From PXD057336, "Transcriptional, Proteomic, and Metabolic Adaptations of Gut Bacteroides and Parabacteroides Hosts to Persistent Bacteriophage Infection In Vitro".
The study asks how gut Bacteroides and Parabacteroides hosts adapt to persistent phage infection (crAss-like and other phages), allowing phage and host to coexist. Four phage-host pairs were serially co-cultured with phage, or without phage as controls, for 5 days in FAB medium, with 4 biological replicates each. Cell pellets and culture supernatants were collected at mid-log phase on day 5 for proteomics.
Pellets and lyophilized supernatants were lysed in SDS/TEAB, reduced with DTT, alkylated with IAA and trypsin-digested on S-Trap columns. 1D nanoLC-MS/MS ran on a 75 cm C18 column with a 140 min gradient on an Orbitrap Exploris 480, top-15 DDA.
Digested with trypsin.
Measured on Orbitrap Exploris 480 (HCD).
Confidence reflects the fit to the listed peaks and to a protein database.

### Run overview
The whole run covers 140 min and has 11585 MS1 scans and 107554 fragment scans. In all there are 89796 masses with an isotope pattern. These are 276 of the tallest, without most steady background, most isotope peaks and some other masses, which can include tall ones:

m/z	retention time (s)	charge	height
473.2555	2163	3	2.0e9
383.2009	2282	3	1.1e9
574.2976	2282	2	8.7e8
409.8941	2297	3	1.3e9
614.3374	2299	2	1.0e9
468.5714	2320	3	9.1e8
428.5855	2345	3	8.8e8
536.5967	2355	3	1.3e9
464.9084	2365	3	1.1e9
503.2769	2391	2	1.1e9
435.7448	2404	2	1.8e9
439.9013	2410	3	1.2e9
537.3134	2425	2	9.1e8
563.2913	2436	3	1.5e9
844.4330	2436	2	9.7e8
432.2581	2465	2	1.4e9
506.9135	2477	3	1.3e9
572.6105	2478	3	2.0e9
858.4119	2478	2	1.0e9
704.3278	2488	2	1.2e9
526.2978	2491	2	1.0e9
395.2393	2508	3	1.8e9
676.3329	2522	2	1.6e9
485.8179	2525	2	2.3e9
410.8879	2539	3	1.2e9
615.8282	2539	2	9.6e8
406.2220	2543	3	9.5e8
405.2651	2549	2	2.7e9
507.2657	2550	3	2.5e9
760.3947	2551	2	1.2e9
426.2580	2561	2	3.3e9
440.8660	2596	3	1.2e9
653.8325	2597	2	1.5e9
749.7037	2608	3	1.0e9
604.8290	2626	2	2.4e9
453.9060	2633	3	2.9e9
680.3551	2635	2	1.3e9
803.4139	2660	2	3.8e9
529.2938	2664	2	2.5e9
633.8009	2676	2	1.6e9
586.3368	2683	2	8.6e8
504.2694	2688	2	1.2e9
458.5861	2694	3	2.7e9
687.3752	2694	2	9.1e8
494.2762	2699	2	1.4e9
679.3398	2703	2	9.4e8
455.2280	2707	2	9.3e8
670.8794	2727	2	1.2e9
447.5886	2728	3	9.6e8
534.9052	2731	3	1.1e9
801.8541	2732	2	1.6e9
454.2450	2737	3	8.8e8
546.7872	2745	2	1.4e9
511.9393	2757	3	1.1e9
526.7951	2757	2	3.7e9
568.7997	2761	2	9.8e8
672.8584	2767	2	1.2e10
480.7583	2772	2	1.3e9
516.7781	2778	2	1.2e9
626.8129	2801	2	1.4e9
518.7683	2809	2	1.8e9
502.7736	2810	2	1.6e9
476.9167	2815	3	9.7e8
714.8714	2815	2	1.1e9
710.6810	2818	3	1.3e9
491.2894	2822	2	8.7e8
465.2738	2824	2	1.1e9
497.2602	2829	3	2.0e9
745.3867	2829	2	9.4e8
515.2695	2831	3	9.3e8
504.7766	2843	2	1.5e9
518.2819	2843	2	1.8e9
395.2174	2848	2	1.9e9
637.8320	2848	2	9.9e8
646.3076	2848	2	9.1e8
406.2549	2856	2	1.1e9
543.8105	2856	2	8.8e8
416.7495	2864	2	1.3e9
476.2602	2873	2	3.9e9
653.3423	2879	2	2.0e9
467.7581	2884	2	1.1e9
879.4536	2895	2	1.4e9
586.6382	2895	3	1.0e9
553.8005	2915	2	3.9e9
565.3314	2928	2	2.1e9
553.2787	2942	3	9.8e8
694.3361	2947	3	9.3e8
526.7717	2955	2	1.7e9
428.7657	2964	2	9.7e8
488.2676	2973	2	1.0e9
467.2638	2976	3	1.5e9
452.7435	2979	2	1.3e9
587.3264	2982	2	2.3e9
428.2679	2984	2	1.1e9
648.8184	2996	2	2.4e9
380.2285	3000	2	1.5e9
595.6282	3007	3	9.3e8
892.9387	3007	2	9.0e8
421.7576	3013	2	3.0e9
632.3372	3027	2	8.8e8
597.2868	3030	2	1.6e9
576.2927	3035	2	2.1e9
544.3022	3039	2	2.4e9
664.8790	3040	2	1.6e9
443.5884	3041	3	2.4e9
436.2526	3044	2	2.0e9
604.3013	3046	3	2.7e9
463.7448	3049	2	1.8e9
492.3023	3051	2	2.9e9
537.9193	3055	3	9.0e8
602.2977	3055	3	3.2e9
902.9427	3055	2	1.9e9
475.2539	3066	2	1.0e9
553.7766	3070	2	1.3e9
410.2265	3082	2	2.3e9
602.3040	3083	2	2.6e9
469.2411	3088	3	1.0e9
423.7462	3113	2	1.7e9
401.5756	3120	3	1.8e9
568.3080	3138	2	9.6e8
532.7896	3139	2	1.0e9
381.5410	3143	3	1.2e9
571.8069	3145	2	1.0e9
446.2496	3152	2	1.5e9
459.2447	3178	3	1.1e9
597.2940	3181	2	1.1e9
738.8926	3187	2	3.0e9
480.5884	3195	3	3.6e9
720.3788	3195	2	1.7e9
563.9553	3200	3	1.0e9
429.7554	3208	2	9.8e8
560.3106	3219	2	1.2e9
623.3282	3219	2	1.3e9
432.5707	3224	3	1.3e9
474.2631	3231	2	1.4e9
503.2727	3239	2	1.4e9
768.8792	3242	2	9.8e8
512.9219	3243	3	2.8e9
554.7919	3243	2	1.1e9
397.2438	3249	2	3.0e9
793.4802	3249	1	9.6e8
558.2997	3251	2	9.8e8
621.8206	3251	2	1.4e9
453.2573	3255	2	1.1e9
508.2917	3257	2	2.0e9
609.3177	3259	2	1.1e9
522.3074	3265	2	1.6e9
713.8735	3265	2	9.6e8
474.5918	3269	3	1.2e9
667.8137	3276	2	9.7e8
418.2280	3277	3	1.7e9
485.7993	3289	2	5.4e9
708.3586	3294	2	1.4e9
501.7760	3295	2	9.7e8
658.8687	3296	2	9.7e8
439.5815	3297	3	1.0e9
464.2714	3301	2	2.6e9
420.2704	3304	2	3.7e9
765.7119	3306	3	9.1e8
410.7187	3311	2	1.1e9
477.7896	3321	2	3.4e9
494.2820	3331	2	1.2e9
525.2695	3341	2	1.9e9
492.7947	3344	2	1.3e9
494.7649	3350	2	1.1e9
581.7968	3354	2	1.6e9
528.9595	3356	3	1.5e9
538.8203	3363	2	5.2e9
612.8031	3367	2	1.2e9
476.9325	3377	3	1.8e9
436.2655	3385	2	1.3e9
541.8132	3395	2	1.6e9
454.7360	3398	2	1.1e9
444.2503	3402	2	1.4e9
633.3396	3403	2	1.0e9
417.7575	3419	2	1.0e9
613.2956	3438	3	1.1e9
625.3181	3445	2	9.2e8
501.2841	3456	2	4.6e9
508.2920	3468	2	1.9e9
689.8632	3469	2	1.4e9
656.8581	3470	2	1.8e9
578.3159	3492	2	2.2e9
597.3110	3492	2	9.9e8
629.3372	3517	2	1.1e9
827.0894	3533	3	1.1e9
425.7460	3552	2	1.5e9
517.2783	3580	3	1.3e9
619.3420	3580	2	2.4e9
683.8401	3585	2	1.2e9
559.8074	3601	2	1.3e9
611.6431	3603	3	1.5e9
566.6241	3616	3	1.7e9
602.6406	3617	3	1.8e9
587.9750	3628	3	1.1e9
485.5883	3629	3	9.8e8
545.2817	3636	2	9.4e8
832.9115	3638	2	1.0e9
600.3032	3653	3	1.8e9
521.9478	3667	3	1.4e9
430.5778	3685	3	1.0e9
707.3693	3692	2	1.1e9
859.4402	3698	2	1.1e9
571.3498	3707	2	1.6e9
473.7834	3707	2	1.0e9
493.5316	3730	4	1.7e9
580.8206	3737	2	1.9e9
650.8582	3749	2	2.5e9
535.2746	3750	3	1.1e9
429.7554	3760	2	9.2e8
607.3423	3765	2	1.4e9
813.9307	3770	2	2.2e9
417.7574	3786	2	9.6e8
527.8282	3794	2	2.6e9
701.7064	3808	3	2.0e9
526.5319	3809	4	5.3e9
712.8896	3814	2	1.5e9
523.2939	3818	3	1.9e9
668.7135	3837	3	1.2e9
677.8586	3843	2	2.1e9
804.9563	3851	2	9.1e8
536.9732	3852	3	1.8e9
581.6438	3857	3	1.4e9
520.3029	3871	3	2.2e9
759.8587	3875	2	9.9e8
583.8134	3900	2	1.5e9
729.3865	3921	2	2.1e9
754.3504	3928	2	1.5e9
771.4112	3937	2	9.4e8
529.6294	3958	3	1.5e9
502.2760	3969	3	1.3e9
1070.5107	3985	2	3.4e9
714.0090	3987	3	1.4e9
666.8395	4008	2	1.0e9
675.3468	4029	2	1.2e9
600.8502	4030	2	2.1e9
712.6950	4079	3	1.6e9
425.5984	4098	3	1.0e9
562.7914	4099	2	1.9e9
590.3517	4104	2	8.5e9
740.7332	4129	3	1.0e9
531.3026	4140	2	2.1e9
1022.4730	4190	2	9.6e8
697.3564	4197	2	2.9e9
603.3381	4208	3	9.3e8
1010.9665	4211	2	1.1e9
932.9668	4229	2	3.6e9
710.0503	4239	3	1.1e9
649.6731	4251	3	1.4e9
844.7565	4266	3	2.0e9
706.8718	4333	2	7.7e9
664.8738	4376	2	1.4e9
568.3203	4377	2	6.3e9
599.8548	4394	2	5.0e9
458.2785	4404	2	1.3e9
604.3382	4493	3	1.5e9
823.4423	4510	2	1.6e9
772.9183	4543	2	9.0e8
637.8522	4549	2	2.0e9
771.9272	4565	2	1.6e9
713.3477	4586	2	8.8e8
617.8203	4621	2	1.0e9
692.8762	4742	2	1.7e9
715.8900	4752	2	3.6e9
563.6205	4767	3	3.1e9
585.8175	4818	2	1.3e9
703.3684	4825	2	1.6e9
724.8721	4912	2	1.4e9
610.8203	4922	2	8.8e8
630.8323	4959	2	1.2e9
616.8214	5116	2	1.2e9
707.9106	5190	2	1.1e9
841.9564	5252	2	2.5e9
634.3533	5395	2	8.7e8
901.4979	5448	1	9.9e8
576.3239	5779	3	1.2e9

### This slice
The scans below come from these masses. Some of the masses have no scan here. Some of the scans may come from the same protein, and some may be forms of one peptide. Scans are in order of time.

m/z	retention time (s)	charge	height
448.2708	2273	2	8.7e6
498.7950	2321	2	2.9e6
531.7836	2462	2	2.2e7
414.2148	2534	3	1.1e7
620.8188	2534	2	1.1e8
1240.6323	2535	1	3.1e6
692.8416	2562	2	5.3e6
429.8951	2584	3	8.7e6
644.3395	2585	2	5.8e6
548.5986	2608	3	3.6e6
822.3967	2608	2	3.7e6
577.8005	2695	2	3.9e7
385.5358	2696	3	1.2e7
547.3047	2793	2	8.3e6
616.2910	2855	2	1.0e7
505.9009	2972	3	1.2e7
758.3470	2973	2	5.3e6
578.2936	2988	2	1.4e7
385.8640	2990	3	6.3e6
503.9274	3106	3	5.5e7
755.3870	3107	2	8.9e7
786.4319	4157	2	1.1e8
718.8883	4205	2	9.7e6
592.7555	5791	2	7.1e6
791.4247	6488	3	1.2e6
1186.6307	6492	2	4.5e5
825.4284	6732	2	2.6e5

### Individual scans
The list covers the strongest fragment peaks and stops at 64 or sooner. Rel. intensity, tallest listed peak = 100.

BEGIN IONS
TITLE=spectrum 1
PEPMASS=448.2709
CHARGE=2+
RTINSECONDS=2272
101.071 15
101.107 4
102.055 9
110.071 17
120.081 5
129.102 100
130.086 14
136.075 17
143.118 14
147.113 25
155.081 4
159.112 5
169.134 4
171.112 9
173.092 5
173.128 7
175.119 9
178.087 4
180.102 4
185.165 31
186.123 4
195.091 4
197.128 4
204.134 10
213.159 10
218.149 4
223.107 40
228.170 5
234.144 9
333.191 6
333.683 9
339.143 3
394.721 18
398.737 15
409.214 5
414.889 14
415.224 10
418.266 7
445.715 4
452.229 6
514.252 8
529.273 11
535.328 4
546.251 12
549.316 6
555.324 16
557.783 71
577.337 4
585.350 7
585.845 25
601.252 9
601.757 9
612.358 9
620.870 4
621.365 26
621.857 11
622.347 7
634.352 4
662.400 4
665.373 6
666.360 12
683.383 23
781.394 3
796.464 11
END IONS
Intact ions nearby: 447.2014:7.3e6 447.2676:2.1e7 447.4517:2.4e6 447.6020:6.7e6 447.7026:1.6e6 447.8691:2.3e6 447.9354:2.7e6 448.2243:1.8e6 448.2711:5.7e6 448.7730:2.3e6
Marked peaks: 147.113 y_1 +K, 234.144 y_2 +S, 418.266 y_4 +AI, 555.324 y_5 +H, 683.383 y_6 +Q, 796.464 y_7 +L, 398.737 y_7 2+, 213.159 b_2 +VL, 549.316 b_5 +QHA, 662.400 b_6 +I, 129.102 y_1-H2O, 130.086 y_1-NH3, 665.373 y_6-H2O, 666.360 y_6-NH3, 333.191 y_6-H2O 2+, 333.683 y_6-NH3 2+, 185.165 a_2, 101.071 immonium Q, 101.107 immonium K, 110.071 immonium H
Top hit: VLQHAISK [0.99]

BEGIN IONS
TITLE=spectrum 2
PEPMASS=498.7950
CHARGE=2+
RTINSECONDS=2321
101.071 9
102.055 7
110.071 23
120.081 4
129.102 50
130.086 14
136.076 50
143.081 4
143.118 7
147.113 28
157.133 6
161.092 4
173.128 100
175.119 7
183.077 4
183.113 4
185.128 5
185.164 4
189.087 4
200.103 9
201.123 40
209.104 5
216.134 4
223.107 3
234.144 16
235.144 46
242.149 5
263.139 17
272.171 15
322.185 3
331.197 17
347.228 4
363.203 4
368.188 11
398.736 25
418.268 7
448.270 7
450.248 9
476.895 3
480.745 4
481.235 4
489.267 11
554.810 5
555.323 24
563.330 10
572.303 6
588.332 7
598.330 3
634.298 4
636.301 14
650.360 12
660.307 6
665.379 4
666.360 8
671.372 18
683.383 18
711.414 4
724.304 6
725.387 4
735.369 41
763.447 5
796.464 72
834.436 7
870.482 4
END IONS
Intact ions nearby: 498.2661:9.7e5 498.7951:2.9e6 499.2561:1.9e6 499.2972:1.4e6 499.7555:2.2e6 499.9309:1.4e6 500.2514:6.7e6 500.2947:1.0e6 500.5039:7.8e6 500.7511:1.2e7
Relative to scan 1, this peptide measures about 101.05 Da heavier. Shared peaks include scan 1's y_1, y_2, y_4, y_5, y_6, y_7 and y_7 2+. Shifted by that mass: scan 1's b_5 to 650.360 (b_6 here), b_6 to 763.447 (b_7 here).
Marked peaks: 147.113 y_1 +K, 234.144 y_2 +S, 347.228 y_3 +I, 418.268 y_4 +A, 555.323 y_5 +H, 683.383 y_6 +Q, 796.464 y_7 +L, 398.736 y_7 2+, 448.270 y_8 2+ +V, 201.123 b_2 +TV, 650.360 b_6, 763.447 b_7 +I, 129.102 y_1-H2O, 130.086 y_1-NH3, 216.134 y_2-H2O, 666.360 y_6-NH3, 183.113 b_2-H2O, 173.128 a_2, 157.133 internal-AI-CO, 185.128 internal-AI, 209.104 internal-HA, 242.149 internal-LQ, 322.185 internal-HAI, 450.248 internal-LQHA, 101.071 immonium Q, 110.071 immonium H
Top hit: TVLQHAISK [0.99]
Another precursor seems to contribute: YVVM[Oxidation]SAPSK [z=2] - 263.139 b_2, 331.197 y_3, 489.267 y_5, 636.301 y_6, 735.369 y_7, 834.436 y_8

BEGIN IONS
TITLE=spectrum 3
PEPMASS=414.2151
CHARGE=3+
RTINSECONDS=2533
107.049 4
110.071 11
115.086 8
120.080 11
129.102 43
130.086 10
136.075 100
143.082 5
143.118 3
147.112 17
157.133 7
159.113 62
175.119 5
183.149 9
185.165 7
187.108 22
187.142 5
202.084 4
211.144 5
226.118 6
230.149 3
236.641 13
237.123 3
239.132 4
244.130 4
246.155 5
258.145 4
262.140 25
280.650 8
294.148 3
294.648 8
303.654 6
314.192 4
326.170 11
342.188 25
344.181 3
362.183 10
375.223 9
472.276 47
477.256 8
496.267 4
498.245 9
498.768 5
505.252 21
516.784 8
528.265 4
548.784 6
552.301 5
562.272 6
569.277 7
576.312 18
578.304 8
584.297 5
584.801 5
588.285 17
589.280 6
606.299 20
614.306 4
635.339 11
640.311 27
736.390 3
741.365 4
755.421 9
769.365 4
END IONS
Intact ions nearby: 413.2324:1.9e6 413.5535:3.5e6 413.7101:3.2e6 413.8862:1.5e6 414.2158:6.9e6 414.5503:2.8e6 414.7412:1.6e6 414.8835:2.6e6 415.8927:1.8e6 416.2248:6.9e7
Marked peaks: 147.112 y_1 +K, 262.140 y_2 +D, 375.223 y_3 +L, 472.276 y_4 +P, 236.641 y_4 2+, 635.339 y_5 +Y, 736.390 y_6 +T, 362.183 y_9 3+ +GQY, 342.188 b_3 +RGQ, 505.252 b_4 +Y, 606.299 b_5 +T, 303.654 b_5 2+, 769.365 b_6 +Y, 129.102 y_1-H2O, 130.086 y_1-NH3, 244.130 y_2-H2O, 588.285 b_5-H2O, 294.648 b_5-H2O 2+, 314.192 a_3, 477.256 a_4, 578.304 a_5, 741.365 a_6, 183.149 internal-PL-CO, 211.144 internal-PL, 326.170 internal-PLD, 136.075 immonium Y
Top hit: RGQYTYPLDK [0.99]

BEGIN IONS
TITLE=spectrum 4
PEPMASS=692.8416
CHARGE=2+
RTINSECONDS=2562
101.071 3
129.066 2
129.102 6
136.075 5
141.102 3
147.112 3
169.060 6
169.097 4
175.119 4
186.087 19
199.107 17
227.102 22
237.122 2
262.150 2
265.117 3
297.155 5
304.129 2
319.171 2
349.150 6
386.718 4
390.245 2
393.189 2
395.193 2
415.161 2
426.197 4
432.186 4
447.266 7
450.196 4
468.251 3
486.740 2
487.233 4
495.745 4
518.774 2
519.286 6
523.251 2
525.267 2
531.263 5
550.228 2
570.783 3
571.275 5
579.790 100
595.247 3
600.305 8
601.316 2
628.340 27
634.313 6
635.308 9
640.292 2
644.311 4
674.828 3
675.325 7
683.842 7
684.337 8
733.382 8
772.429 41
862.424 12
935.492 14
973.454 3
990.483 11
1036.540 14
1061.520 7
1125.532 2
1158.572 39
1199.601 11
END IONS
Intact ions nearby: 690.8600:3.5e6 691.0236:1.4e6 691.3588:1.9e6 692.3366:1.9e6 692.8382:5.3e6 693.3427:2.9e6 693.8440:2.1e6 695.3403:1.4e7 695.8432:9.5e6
Marked peaks: 175.119 y_1 +R, 262.150 y_2 +S, 319.171 y_3 +G, 447.266 y_4 +K, 772.429 y_7 +PLD, 386.718 y_7 2+, 935.492 y_8 +Y, 468.251 y_8 2+, 1036.540 y_9 +T, 518.774 y_9 2+, 1199.601 y_10 +Y, 600.305 y_10 2+, 186.087 b_2 +GQ, 349.150 b_3 +Y, 450.196 b_4 +T, 169.060 b_2-NH3, 432.186 b_4-H2O, 595.247 b_5-H2O, 683.842 precursor-H2O 2+, 684.337 precursor-NH3 2+, 101.071 immonium Q, 136.075 immonium Y
Top hit: GQYTYPLDKGSR [0.90]

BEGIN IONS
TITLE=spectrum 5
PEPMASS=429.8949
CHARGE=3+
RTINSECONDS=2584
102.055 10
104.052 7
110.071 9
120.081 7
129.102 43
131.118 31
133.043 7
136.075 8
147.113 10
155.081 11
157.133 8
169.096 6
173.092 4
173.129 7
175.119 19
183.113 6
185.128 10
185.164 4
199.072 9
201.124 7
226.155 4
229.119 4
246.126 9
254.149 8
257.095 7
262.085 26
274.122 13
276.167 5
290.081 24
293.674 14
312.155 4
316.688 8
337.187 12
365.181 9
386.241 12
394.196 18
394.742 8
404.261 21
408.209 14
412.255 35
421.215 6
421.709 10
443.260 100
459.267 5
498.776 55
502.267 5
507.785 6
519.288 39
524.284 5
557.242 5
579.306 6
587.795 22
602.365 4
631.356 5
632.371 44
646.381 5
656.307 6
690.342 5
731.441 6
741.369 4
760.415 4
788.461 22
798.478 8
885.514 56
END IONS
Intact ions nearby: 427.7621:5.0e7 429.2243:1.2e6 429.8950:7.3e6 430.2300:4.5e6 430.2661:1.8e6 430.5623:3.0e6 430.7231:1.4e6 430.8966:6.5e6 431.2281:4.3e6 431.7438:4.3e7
Marked peaks: 175.119 y_1 +R, 276.167 y_2 +T, 404.261 y_3 +K, 519.288 y_4 +D, 632.371 y_5 +I, 316.688 y_5 2+, 731.441 y_6 +V, 788.461 y_7 +G, 885.514 y_8 +P, 443.260 y_8 2+, 507.785 y_9 2+ +E, 587.795 y_10 2+ +C[Carbamidomethyl], 274.122 b_2 +LC[Carbamidomethyl], 557.242 b_5 +EPG, 656.307 b_6 +V, 498.776 y_9-H2O 2+, 246.126 a_2, 155.081 internal-PG, 201.124 internal-ID-CO, 229.119 internal-ID, 254.149 internal-PGV, 262.085 internal-C[Carbamidomethyl]E-CO, 290.081 internal-C[Carbamidomethyl]E, 102.055 immonium E, 133.043 immonium C(cam)
Top hit: LC[Carbamidomethyl]EPGVIDKTR [0.99]

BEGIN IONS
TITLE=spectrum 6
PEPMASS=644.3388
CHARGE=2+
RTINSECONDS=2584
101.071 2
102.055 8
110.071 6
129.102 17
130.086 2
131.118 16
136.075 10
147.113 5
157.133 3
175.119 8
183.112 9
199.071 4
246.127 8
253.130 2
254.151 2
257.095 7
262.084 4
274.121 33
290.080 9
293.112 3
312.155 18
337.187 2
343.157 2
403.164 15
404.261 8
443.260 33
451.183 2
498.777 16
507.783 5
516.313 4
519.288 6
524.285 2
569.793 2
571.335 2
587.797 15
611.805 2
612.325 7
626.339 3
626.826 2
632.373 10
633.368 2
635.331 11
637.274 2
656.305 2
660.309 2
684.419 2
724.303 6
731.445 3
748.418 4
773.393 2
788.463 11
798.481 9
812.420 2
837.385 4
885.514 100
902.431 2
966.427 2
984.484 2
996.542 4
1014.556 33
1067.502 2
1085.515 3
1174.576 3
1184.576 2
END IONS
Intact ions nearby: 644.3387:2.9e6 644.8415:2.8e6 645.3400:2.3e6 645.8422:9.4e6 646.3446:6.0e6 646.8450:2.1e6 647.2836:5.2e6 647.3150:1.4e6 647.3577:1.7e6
Same neutral mass as scan 5, in a different charge state and at about the same time. Recurring here: scan 5's y_4, y_5, y_6, y_7, y_8, y_8 2+, y_9 2+ and y_10 2+.
Marked peaks: 175.119 y_1 +R, 404.261 y_3 +KT, 519.288 y_4 +D, 632.373 y_5 +I, 731.445 y_6 +V, 788.463 y_7 +G, 885.514 y_8 +P, 443.260 y_8 2+, 1014.556 y_9 +E, 507.783 y_9 2+, 1174.576 y_10 +C[Carbamidomethyl], 587.797 y_10 2+, 274.121 b_2 +LC[Carbamidomethyl], 403.164 b_3 +E, 656.305 b_6 +PGV, 996.542 y_9-H2O, 498.777 y_9-H2O 2+, 246.127 a_2, 635.331 precursor-H2O 2+, 254.151 internal-PGV, 262.084 internal-C[Carbamidomethyl]E-CO, 290.080 internal-C[Carbamidomethyl]E, 102.055 immonium E
Top hit: LC[Carbamidomethyl]EPGVIDKTR [0.99]

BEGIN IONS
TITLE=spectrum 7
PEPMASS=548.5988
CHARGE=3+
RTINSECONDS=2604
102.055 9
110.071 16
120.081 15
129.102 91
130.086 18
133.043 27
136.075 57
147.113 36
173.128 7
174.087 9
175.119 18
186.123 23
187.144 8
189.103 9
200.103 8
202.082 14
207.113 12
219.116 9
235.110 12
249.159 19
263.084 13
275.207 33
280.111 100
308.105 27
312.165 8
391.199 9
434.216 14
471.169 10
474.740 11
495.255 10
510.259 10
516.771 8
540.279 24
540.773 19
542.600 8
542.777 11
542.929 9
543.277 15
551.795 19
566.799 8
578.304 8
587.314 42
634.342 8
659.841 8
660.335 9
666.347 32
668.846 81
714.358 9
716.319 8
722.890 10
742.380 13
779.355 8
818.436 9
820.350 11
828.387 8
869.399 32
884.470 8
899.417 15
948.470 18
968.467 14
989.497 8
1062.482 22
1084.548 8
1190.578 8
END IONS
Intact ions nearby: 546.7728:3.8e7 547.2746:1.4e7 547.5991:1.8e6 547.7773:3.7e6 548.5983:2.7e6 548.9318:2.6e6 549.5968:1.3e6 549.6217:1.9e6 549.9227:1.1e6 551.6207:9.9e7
Marked peaks: 147.113 y_1 +K, 275.207 y_2 +K, 989.497 y_8, 495.255 y_8 2+, 551.795 y_9 2+ +L, 587.314 y_10 2+ +A, 668.846 y_11 2+ +Y, 742.380 y_12 2+ +F, 308.105 b_2 +C[Carbamidomethyl]F, 471.169 b_3 +Y, 129.102 y_1-H2O, 130.086 y_1-NH3, 543.277 y_9-NH3 2+, 578.304 y_10-H2O 2+, 659.841 y_11-H2O 2+, 660.335 y_11-NH3 2+, 133.043 a_1, 280.111 a_2, 542.600 precursor-H2O 3+, 102.055 immonium E, 120.081 immonium F, 136.075 immonium Y, 542.929 precursor-H2O 3+ isotope
Top hit: C[Carbamidomethyl]FYALEQDRADKK [0.99]

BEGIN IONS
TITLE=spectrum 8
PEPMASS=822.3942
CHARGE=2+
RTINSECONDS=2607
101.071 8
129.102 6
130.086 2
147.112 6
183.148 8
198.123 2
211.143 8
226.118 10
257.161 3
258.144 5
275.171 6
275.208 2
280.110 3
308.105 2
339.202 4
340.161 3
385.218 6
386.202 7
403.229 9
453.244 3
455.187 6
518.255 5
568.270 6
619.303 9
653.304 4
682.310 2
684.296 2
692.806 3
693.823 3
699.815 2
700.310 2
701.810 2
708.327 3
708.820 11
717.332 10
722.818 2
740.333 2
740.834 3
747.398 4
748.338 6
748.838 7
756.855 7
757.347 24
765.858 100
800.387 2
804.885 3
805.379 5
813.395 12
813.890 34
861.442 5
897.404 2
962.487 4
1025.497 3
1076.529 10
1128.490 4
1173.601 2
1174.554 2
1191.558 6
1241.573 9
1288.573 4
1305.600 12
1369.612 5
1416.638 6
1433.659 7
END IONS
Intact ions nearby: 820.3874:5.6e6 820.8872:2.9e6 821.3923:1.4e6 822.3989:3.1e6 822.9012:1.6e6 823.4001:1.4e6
The same neutral mass as scan 7, in a different charge state and at about the same time. Shared peaks include scan 7's b_2, y_1 and y_2.
Marked peaks: 147.112 y_1 +K, 275.208 y_2 +K, 1173.601 y_10, 308.105 b_2 +C[Carbamidomethyl]F, 129.102 y_1-H2O, 130.086 y_1-NH3, 740.333 b_12-H2O 2+, 740.834 b_12-NH3 2+, 280.110 a_2, 813.395 precursor-H2O 2+, 813.890 precursor-NH3 2+, 101.071 immonium Q
Top hit: C[Carbamidomethyl]FYALEQDRADKK [0.90]

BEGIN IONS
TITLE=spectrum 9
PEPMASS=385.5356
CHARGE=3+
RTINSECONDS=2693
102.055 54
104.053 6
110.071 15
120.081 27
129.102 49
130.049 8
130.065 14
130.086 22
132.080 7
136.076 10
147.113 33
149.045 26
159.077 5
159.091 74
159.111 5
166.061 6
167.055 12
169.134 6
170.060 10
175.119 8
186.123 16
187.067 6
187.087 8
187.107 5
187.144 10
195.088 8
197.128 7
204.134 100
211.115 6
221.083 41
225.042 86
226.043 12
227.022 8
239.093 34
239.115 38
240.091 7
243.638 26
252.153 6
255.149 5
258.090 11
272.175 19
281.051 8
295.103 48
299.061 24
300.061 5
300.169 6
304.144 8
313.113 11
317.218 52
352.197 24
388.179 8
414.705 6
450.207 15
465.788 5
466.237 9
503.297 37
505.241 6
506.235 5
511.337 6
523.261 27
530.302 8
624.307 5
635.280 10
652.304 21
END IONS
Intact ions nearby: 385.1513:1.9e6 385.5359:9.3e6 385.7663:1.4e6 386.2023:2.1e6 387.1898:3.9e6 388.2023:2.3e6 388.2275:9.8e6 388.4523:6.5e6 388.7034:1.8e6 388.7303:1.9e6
Marked peaks: 147.113 y_1 +K, 204.134 y_2 +G, 317.218 y_3 +I, 159.111 y_3 2+, 503.297 y_4 +W, 252.153 y_4 2+, 239.115 b_2 +TH, 352.197 b_3 +I, 466.237 b_4 +N, 523.261 b_5 +G, 652.304 b_6 +E, 129.102 y_1-H2O, 130.086 y_1-NH3, 186.123 y_2-H2O, 187.107 y_2-NH3, 243.638 y_4-NH3 2+, 506.235 b_5-NH3, 635.280 b_6-NH3, 211.115 a_2, 624.307 a_6, 272.175 internal-WI-CO, 300.169 internal-WI, 102.055 immonium E, 110.071 immonium H, 159.091 immonium W
Top hit: THINGEWIGK [0.99]

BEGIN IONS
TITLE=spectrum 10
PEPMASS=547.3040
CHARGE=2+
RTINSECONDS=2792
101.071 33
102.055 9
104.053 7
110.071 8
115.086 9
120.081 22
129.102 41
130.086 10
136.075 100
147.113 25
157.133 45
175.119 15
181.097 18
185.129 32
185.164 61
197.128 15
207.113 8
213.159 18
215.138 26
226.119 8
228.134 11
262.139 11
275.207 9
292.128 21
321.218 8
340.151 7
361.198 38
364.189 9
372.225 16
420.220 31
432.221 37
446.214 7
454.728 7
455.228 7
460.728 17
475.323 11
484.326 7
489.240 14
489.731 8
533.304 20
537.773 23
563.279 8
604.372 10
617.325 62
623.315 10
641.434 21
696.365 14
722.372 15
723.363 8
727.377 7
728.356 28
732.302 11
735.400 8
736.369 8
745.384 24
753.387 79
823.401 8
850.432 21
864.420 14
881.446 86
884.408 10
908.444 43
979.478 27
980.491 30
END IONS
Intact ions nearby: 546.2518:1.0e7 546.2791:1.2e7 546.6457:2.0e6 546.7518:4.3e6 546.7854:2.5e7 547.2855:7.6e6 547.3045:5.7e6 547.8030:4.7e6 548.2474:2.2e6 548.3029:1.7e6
Marked peaks: 175.119 y_1 +R, 420.220 y_4 +SSA, 533.304 y_5 +I, 696.365 y_6 +Y, 753.387 y_7 +G, 881.446 y_8 +Q, 213.159 b_2 +IV, 864.420 y_8-NH3, 432.221 y_8-H2O 2+, 185.164 a_2, 364.189 internal-YIS, 101.071 immonium Q, 136.075 immonium Y
Top hit: IVQGYISSAR [0.99]
Another precursor seems to contribute: LAYQAGNLDK [z=2] - 147.113 y_1, 185.129 b_2, 262.139 y_2, 617.325 y_6, 745.384 y_7, 908.444 y_8, 979.478 y_9

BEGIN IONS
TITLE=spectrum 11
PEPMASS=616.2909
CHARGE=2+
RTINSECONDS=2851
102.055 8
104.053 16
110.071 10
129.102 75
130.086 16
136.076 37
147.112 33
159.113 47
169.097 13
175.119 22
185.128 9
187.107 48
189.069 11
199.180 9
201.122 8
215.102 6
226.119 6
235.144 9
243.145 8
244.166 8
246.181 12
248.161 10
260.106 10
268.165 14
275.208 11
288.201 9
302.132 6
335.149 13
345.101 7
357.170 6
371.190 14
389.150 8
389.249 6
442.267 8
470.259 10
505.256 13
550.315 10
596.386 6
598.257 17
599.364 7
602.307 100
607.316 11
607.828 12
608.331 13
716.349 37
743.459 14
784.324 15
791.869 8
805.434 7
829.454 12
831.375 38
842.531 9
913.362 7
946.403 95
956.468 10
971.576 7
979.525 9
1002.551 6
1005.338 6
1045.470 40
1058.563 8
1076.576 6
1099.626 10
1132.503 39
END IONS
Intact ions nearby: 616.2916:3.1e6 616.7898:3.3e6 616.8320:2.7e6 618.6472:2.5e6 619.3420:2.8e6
Marked peaks: 175.119 y_1 +R, 335.149 y_2 +C[Carbamidomethyl], 505.256 y_4 +GL, 602.307 y_5 +P, 716.349 y_6 +N, 831.375 y_7 +D, 946.403 y_8 +D, 1045.470 y_9 +V, 1132.503 y_10 +S, 187.107 b_2 +VS, 169.097 b_2-H2O, 268.165 b_3-H2O, 159.113 a_2, 215.102 internal-VD, 302.132 internal-SVD, 345.101 internal-DDN
Top hit: VSVDDNPGLC[Carbamidomethyl]R [0.99]
Another precursor seems to contribute: MGAEVFHALKK [z=2] - 147.112 y_1, 189.069 b_2, 260.106 b_3, 275.208 y_2, 389.150 b_4, 596.386 y_5, 743.459 y_6, 956.468 b_9, 1099.626 y_10

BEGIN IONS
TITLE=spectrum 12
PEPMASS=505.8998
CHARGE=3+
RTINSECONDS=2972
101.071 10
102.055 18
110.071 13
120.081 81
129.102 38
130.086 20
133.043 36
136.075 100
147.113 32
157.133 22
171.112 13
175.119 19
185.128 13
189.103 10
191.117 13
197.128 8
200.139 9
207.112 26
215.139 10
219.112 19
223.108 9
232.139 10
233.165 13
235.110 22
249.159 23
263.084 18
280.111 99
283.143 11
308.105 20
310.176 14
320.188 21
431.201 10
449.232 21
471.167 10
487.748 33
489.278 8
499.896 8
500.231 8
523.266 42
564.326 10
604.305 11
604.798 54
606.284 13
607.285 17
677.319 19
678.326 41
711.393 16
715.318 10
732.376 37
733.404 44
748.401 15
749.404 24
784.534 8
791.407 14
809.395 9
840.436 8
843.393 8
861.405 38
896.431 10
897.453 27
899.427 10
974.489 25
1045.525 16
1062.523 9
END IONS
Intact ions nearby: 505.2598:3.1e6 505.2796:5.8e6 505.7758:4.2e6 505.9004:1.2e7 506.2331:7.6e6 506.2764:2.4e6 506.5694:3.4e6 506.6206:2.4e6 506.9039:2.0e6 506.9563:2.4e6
Against scan 8, the neutral mass is about 128.10 Da lighter. The peaks in common include that scan's b_2 and y_1. Shifted by that mass: that scan's y_10 to 1045.525 (y_9 here).
Marked peaks: 147.113 y_1 +K, 489.278 y_4 +RAD, 604.305 y_5 +D, 861.405 y_7 +EQ, 431.201 y_7 2+, 974.489 y_8 +L, 487.748 y_8 2+, 1045.525 y_9 +A, 523.266 y_9 2+, 604.798 y_10 2+ +Y, 678.326 y_11 2+ +F, 308.105 b_2 +C[Carbamidomethyl]F, 471.167 b_3 +Y, 129.102 y_1-H2O, 130.086 y_1-NH3, 843.393 y_7-H2O, 133.043 a_1, 280.111 a_2, 499.896 precursor-H2O 3+, 157.133 internal-AL-CO, 185.128 internal-AL, 101.071 immonium Q, 102.055 immonium E, 120.081 immonium F, 136.075 immonium Y, 500.231 precursor-H2O 3+ isotope
Top hit: C[Carbamidomethyl]FYALEQDRADK [0.99]

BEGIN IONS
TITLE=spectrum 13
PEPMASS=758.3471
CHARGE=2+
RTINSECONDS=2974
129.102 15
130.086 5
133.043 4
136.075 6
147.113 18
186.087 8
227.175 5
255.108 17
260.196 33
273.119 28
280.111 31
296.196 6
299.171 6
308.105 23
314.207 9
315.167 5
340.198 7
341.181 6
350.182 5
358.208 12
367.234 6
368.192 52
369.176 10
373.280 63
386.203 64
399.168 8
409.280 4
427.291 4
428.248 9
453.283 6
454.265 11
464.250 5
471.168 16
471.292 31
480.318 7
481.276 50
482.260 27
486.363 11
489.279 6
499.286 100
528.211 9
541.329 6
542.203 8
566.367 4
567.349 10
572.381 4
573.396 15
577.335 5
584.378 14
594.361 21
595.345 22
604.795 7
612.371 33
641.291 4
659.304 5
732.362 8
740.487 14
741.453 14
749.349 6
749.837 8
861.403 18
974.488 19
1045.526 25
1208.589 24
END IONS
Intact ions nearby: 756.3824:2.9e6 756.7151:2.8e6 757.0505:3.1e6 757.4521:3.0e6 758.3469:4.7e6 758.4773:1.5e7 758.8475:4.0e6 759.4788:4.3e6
Same neutral mass as scan 12, at another charge and at about the same time. The peaks in common include scan 12's b_2, b_3, y_1, y_4, y_7, y_8, y_9 and y_10 2+.
Marked peaks: 147.113 y_1 +K, 489.279 y_4 +RAD, 732.362 y_6 +QD, 861.403 y_7 +E, 974.488 y_8 +L, 1045.526 y_9 +A, 1208.589 y_10 +Y, 604.795 y_10 2+, 308.105 b_2 +C[Carbamidomethyl]F, 471.168 b_3 +Y, 542.203 b_4 +A, 129.102 y_1-H2O, 130.086 y_1-NH3, 315.167 y_3-H2O, 133.043 a_1, 280.111 a_2, 749.837 precursor-NH3 2+, 136.075 immonium Y
Top hit: C[Carbamidomethyl]FYALEQDRADK [0.99]

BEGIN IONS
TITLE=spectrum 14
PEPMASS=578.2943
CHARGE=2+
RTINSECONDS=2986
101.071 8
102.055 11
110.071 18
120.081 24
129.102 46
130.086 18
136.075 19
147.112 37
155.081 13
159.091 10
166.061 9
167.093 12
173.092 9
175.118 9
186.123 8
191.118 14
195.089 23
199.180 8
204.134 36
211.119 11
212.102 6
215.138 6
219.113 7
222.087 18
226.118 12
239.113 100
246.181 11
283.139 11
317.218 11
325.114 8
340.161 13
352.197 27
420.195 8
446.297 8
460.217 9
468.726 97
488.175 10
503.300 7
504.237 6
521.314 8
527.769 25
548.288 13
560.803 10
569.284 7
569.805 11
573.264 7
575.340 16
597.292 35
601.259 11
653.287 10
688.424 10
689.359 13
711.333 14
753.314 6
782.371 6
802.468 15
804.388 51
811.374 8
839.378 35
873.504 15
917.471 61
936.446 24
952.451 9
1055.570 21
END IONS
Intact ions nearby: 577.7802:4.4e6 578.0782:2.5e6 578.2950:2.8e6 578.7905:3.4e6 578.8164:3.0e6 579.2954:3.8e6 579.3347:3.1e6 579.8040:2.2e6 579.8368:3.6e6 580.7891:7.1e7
Relative to scan 9, the neutral mass is about 0.99 Da heavier. Shared peaks include scan 9's b_2, b_3, y_1, y_2, y_3 and y_4. Moved by the same mass: that scan's b_6 to 653.287.
Marked peaks: 147.112 y_1 +K, 204.134 y_2 +G, 317.218 y_3 +I, 503.300 y_4 +W, 689.359 y_6 +GE, 804.388 y_7 +N[Deamidated], 917.471 y_8 +I, 527.769 y_9 2+ +H, 239.113 b_2 +TH, 352.197 b_3 +I, 653.287 b_6 +N[Deamidated]GE, 952.451 b_8 +WI, 129.102 y_1-H2O, 130.086 y_1-NH3, 186.123 y_2-H2O, 211.119 a_2, 569.284 precursor-H2O 2+, 488.175 internal-N[Deamidated]GEW, 102.055 immonium E, 110.071 immonium H, 159.091 immonium W
Top hit: THIN[Deamidated]GEWIGK [0.99]

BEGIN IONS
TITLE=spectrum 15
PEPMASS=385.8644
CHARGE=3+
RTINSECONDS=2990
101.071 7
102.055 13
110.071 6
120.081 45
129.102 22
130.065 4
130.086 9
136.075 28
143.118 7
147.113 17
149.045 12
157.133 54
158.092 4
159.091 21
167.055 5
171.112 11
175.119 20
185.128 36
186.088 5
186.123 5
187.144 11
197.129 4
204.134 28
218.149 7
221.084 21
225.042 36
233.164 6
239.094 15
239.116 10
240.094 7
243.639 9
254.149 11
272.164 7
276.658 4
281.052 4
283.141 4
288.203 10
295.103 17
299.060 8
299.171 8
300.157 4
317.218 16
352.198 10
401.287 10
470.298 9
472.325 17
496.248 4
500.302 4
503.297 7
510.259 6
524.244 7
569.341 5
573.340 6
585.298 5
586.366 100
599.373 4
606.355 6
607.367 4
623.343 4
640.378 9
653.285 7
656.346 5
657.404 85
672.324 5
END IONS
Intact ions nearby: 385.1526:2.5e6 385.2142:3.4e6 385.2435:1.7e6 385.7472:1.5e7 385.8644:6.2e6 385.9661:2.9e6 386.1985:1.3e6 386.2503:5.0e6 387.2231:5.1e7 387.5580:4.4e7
Same neutral mass as scan 14, at another charge and at about the same time. Recurring here: that scan's b_2, b_3, b_6, y_1, y_2, y_3 and y_4.
Marked peaks: 147.113 y_1 +K, 204.134 y_2 +G, 317.218 y_3 +I, 503.297 y_4 +W, 239.116 b_2 +TH, 352.198 b_3 +I, 524.244 b_5 +N[Deamidated]G, 653.285 b_6 +E, 129.102 y_1-H2O, 130.086 y_1-NH3, 186.123 y_2-H2O, 243.639 y_4-NH3 2+, 496.248 a_5, 102.055 immonium E, 110.071 immonium H, 159.091 immonium W
Top hit: THIN[Deamidated]GEWIGK [0.95]

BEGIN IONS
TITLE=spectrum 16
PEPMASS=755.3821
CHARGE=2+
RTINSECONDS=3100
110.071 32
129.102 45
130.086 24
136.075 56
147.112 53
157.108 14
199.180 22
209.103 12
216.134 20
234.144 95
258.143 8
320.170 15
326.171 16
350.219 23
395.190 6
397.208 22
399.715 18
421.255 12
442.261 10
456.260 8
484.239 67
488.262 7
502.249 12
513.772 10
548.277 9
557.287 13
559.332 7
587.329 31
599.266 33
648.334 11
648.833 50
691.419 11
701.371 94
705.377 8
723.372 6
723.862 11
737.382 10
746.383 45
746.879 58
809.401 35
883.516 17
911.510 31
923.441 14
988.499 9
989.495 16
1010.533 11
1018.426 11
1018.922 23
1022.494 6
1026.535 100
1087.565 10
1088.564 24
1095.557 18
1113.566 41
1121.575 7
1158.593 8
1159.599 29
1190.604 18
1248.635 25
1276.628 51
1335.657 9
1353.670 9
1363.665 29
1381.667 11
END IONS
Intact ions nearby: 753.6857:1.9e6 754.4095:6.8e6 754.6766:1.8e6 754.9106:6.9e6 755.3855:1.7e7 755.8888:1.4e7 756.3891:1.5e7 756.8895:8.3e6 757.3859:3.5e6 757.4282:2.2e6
Marked peaks: 147.112 y_1 +K, 234.144 y_2 +S, 397.208 y_3 +Y, 484.239 y_4 +S, 599.266 y_5 +D, 809.401 y_7 +PI, 923.441 y_8 +N, 1190.604 y_11 +PAV, 1353.670 y_12 +Y, 320.170 b_2 +RY, 488.262 b_4 +PA, 587.329 b_5 +V, 701.371 b_6 +N, 399.715 b_7 2+ +P, 911.510 b_8 +I, 456.260 b_8 2+, 1026.535 b_9 +D, 513.772 b_9 2+, 1113.566 b_10 +S, 557.287 b_10 2+, 1276.628 b_11 +Y, 1363.665 b_12 +S, 129.102 y_1-H2O, 130.086 y_1-NH3, 216.134 y_2-H2O, 1335.657 y_12-H2O, 1095.557 b_10-H2O, 548.277 b_10-H2O 2+, 559.332 a_5, 883.516 a_8, 1248.635 a_11, 746.383 precursor-H2O 2+, 746.879 precursor-NH3 2+, 326.171 internal-PID, 136.075 immonium Y
Top hit: RYPAVNPIDSYSK [0.90]
Another precursor seems to contribute: VLHAVEEVNELQK [z=2] - 350.219 b_3, 421.255 b_4, 988.499 y_8, 1087.565 y_9, 1158.593 y_10

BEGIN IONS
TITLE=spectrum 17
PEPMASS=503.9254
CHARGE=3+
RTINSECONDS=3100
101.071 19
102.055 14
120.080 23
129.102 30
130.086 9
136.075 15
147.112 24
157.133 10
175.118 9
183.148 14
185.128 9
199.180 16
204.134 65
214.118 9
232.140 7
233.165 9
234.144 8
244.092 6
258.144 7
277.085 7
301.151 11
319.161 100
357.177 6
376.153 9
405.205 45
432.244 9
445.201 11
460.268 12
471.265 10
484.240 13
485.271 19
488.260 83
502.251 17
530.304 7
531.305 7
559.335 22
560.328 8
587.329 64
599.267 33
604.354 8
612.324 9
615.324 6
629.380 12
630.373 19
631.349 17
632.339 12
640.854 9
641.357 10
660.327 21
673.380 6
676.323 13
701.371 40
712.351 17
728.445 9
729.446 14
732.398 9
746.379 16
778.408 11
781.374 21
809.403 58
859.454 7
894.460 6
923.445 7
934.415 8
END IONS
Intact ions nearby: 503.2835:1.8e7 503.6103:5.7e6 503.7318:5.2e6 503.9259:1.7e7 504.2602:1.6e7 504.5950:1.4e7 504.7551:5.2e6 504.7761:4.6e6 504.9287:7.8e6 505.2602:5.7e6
Same neutral mass as scan 16, at another charge and at about the same time. Recurring here: scan 16's b_5, b_6, y_1, y_2, y_4, y_5, y_7 and y_8.
Marked peaks: 147.112 y_1 +K, 234.144 y_2 +S, 484.240 y_4 +SY, 599.267 y_5 +D, 712.351 y_6 +I, 809.403 y_7 +P, 405.205 y_7 2+, 923.445 y_8 +N, 488.260 b_4, 587.329 b_5 +V, 701.371 b_6 +N, 129.102 y_1-H2O, 130.086 y_1-NH3, 460.268 a_4, 559.335 a_5, 673.380 a_6, 136.075 immonium Y
Top hit: RYPAVNPIDSYSK [0.99]

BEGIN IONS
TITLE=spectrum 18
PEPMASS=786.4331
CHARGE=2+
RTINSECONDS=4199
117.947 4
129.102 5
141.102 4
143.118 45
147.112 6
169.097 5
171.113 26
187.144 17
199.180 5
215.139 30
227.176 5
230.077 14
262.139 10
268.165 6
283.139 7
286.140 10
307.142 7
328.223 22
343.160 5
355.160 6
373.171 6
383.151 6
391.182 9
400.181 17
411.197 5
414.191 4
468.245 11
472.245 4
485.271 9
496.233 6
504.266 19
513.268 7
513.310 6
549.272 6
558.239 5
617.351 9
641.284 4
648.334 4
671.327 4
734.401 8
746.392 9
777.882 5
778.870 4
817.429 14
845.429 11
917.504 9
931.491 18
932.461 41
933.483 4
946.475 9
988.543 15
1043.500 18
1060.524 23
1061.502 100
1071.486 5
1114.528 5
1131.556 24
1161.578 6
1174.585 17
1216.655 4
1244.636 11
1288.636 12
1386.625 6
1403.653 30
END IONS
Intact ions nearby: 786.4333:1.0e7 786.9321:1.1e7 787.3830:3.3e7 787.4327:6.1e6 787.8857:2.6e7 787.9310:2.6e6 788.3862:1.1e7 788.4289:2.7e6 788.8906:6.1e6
Marked peaks: 513.310 y_5, 845.429 y_8 +SNM, 946.475 y_9 +T, 1060.524 y_10 +N, 1131.556 y_11 +A, 1244.636 y_12 +I, 215.139 b_2 +TI, 328.223 b_3 +I, 1043.500 y_10-NH3, 1114.528 y_11-NH3, 187.144 a_2, 268.165 internal-PVA
Top hit: TIIIANTSNMPVAAR [0.99]
Another precursor seems to contribute: AVDNIEDAEILEDK [z=2] - 147.112 y_1, 171.113 b_2, 262.139 y_2, 286.140 b_3, 391.182 y_3, 400.181 b_4, 504.266 y_4, 513.268 b_5, 617.351 y_5, 746.392 y_6, 817.429 y_7, 932.461 y_8, 1061.502 y_9, 1174.585 y_10, 1403.653 y_12

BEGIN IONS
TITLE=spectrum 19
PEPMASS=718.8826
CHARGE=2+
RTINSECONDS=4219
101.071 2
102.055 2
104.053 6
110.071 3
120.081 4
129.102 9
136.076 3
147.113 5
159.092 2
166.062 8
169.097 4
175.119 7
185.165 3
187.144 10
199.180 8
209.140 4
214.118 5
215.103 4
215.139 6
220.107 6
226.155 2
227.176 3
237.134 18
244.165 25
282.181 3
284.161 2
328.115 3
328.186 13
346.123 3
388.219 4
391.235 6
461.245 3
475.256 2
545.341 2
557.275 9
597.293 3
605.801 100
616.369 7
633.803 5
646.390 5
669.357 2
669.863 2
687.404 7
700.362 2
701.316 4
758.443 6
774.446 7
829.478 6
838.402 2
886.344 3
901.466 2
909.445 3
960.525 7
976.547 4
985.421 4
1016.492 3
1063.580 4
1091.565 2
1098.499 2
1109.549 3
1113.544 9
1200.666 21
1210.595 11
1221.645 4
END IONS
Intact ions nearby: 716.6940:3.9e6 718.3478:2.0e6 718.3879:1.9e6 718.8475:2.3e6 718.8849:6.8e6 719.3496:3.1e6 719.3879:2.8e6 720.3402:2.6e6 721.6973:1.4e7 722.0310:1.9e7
Marked peaks: 175.119 y_1 +R, 901.466 y_7, 1016.492 y_8 +D, 1113.544 y_9 +P, 557.275 y_9 2+, 1210.595 y_10 +P, 605.801 y_10 2+, 227.176 b_2 +II, 597.293 y_10-NH3 2+, 199.180 a_2, 101.071 immonium Q, 159.092 immonium W
Top hit: IIPPDNQLNAWR [0.90]

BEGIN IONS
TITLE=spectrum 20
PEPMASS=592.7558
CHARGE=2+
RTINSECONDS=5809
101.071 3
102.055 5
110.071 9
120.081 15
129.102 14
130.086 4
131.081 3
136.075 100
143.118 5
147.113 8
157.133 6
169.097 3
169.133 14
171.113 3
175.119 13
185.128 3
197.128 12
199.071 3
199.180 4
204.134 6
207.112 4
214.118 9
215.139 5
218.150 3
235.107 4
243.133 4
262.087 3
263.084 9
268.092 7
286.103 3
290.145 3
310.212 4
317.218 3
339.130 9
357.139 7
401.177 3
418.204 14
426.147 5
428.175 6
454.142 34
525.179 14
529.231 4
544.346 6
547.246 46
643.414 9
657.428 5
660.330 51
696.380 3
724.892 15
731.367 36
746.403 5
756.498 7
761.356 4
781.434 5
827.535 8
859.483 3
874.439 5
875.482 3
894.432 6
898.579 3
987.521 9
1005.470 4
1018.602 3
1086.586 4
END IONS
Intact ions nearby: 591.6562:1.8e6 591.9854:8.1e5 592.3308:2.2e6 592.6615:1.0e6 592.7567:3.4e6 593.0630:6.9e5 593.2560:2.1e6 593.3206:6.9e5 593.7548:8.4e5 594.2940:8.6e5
Marked peaks: 175.119 y_1 +R, 290.145 y_2 +D, 418.204 y_3 +Q, 547.246 y_4 +E, 660.330 y_5 +L, 731.367 y_6 +A, 894.432 y_7 +Y, 454.142 b_3 +C[Pyro-carbamidomethyl]FY, 525.179 b_4 +A, 401.177 y_3-NH3, 529.231 y_4-H2O, 263.084 a_2, 426.147 a_3, 157.133 internal-AL-CO, 185.128 internal-AL, 207.112 internal-YA-CO, 215.139 internal-LE-CO, 235.107 internal-YA, 243.133 internal-LE, 101.071 immonium Q, 102.055 immonium E, 120.081 immonium F, 136.075 immonium Y
Top hit: C[Pyro-carbamidomethyl]FYALEQDR [0.75]; else other [0.25]

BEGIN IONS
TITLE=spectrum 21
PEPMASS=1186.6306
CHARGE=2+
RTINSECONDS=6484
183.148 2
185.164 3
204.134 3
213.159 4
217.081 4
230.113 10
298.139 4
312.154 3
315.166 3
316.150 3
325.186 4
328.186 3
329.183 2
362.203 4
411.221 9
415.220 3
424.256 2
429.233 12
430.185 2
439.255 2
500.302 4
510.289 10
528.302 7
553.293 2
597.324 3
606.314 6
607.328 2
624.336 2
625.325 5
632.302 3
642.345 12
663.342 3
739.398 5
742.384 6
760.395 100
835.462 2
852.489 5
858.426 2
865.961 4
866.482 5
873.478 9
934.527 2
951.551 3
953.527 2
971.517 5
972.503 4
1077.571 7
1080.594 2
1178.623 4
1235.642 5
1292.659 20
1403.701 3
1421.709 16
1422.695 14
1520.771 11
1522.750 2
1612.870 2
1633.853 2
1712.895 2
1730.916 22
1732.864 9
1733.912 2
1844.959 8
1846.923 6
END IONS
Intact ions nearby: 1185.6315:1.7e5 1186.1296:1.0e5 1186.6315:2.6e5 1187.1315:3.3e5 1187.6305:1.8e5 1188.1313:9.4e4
Marked peaks: 204.134 y_2 +GK, 362.203 y_4 +GT, 606.314 y_6 +PF, 663.342 y_7 +G, 760.395 y_8 +P, 873.478 y_9 +I, 1077.571 y_11 +GF, 1178.623 y_12 +T, 1235.642 y_13 +G, 1292.659 y_14 +G, 1421.709 y_15 +E, 1520.771 y_16 +V, 1633.853 y_17 +I, 1730.916 y_18 +P, 865.961 y_18 2+, 1844.959 y_19 +N, 972.503 y_20 2+ +V, 213.159 b_2 +VI, 328.186 b_3 +D, 429.233 b_4 +T, 528.302 b_5 +V, 642.345 b_6 +N, 739.398 b_7 +P, 852.489 b_8 +I, 951.551 b_9 +V, 1080.594 b_10 +E, 1612.870 b_16, 742.384 y_8-H2O, 1403.701 y_15-H2O, 1712.895 y_18-H2O, 411.221 b_4-H2O, 510.289 b_5-H2O, 624.336 b_6-H2O, 625.325 b_6-NH3, 835.462 b_8-NH3, 934.527 b_9-NH3, 185.164 a_2, 217.081 internal-DT, 298.139 internal-DTV-H2O, 315.166 internal-TVN, 316.150 internal-DTV, 325.186 internal-NPI, 424.256 internal-VNPI, 439.255 internal-PIVE, 553.293 internal-PIVEGG
Top hit: VIDTVNPIVEGGTGFIPGPFGTGK [0.99]

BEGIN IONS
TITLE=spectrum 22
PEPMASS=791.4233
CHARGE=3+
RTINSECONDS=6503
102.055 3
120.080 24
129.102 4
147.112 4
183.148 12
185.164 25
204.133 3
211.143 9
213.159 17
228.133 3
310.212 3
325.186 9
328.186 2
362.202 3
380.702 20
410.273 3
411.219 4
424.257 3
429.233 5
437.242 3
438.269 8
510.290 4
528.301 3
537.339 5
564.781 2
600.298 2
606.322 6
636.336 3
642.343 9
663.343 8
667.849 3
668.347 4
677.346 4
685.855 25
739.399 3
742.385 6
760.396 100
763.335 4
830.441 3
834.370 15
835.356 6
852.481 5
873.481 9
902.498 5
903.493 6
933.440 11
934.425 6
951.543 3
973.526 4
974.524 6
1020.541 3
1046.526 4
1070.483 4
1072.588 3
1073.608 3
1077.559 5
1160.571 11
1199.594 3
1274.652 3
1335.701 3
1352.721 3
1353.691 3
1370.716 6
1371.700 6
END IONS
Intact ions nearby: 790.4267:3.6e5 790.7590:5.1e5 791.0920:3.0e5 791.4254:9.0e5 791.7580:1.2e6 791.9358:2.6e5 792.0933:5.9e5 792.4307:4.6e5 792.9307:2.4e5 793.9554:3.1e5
Same neutral mass as scan 21, in a different charge state and at about the same time. The peaks in common include scan 21's b_9, y_2, y_4, y_6, y_7, y_8, y_9 and y_11.
Marked peaks: 147.112 y_1 +K, 204.133 y_2 +G, 362.202 y_4 +GT, 606.322 y_6 +PF, 663.343 y_7 +G, 760.396 y_8 +P, 380.702 y_8 2+, 873.481 y_9 +I, 437.242 y_9 2+, 1020.541 y_10 +F, 1077.559 y_11 +G, 213.159 b_2 +VI, 328.186 b_3 +D, 429.233 b_4 +T, 528.301 b_5 +V, 642.343 b_6 +N, 739.399 b_7 +P, 852.481 b_8 +I, 951.543 b_9 +V, 129.102 y_1-H2O, 742.385 y_8-H2O, 1274.652 y_14-H2O, 411.219 b_4-H2O, 510.290 b_5-H2O, 185.164 a_2, 183.148 internal-PI-CO, 211.143 internal-PI, 325.186 internal-NPI, 424.257 internal-VNPI, 102.055 immonium E, 120.080 immonium F
Top hit: VIDTVNPIVEGGTGFIPGPFGTGK [0.99]
Another precursor seems to contribute: LVPINLVADIC[Carbamidomethyl]GNGK [z=2] - 310.212 b_3, 537.339 b_5, 763.335 y_7, 834.370 y_8, 933.440 y_9, 1046.526 y_10, 1160.571 y_11

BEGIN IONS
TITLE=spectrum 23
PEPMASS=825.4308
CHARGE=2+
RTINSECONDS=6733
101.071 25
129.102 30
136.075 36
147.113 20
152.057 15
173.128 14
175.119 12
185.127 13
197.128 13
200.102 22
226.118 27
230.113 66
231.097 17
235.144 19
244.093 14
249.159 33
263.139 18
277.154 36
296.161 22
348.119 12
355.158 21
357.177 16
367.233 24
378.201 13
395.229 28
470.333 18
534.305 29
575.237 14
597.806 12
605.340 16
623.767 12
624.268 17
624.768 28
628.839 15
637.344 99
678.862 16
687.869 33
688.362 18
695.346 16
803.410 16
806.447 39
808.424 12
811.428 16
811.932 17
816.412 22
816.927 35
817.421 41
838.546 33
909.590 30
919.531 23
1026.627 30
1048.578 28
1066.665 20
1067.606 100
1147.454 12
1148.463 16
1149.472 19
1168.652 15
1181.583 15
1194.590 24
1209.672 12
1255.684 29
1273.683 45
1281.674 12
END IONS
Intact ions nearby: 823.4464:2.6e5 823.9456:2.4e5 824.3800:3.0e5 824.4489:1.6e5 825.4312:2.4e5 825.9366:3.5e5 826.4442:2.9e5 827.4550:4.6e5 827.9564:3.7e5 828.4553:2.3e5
Marked peaks: none made
Top hit: no peptide assigned
Seems to contain ions of: LYTPQEISAM[Oxidation]ILQK [z=2] - 147.113 y_1, 277.154 b_2, 378.201 b_3, 806.447 y_7, 919.531 y_8, 1048.578 y_9, 1273.683 y_11

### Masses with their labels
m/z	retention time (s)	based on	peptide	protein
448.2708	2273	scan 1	VLQHAISK	atpA
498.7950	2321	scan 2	TVLQHAISK	atpA
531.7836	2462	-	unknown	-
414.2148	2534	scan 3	RGQYTYPLDK	atpA
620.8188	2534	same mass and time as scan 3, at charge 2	RGQYTYPLDK	atpA
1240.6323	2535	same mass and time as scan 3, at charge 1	RGQYTYPLDK	atpA
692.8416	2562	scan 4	GQYTYPLDKGSR	atpA
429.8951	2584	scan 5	LC[Carbamidomethyl]EPGVIDKTR	CYTH domain-containing protein (A0A412YLK5)
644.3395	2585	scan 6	LC[Carbamidomethyl]EPGVIDKTR	CYTH domain-containing protein (A0A412YLK5)
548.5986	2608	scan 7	C[Carbamidomethyl]FYALEQDRADKK	atpA
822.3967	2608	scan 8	C[Carbamidomethyl]FYALEQDRADKK	atpA
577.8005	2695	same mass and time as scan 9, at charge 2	THINGEWIGK	atpA
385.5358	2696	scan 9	THINGEWIGK	atpA
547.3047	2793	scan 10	IVQGYISSAR	CYTH domain-containing protein (A0A412YLK5)
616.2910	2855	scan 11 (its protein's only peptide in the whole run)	VSVDDNPGLC[Carbamidomethyl]R	Uncharacterized protein (A0A412Y7N2) (rests on one peptide)
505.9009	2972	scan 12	C[Carbamidomethyl]FYALEQDRADK	atpA
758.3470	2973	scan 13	C[Carbamidomethyl]FYALEQDRADK	atpA
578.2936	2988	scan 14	THIN[Deamidated]GEWIGK	atpA
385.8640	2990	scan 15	THIN[Deamidated]GEWIGK	atpA
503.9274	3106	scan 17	RYPAVNPIDSYSK	atpA
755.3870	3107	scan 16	RYPAVNPIDSYSK	atpA
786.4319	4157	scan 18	TIIIANTSNMPVAAR	atpA
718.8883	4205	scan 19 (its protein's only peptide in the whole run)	IIPPDNQLNAWR	DUF452 family protein (A0A6N2W416) (rests on one peptide)
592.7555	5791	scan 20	C[Pyro-carbamidomethyl]FYALEQDR (uncertain)	atpA, if the peptide is right
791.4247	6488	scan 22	VIDTVNPIVEGGTGFIPGPFGTGK	atpA
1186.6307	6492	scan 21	VIDTVNPIVEGGTGFIPGPFGTGK	atpA
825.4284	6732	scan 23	unknown	-

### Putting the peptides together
- Scans 1, 2, 3, 4, 7, 8, 9, 12, 13, 14, 15, 16, 17, 18, 21 and 22: 10 peptides of V-type ATP synthase alpha chain (atpA, A0A414ZWA2, Bacteroides intestinalis). These scans cover residues 104-116, 218-250, 292-306, 412-437 and 450-459 of its 584 residues. Scan 20 may belong here too.
- Scans 5, 6 and 10: 2 peptides of CYTH domain-containing protein (DWW10_01575, A0A412YLK5, Bacteroides intestinalis). These scans cover residues 25-34 and 80-90 of its 155 residues.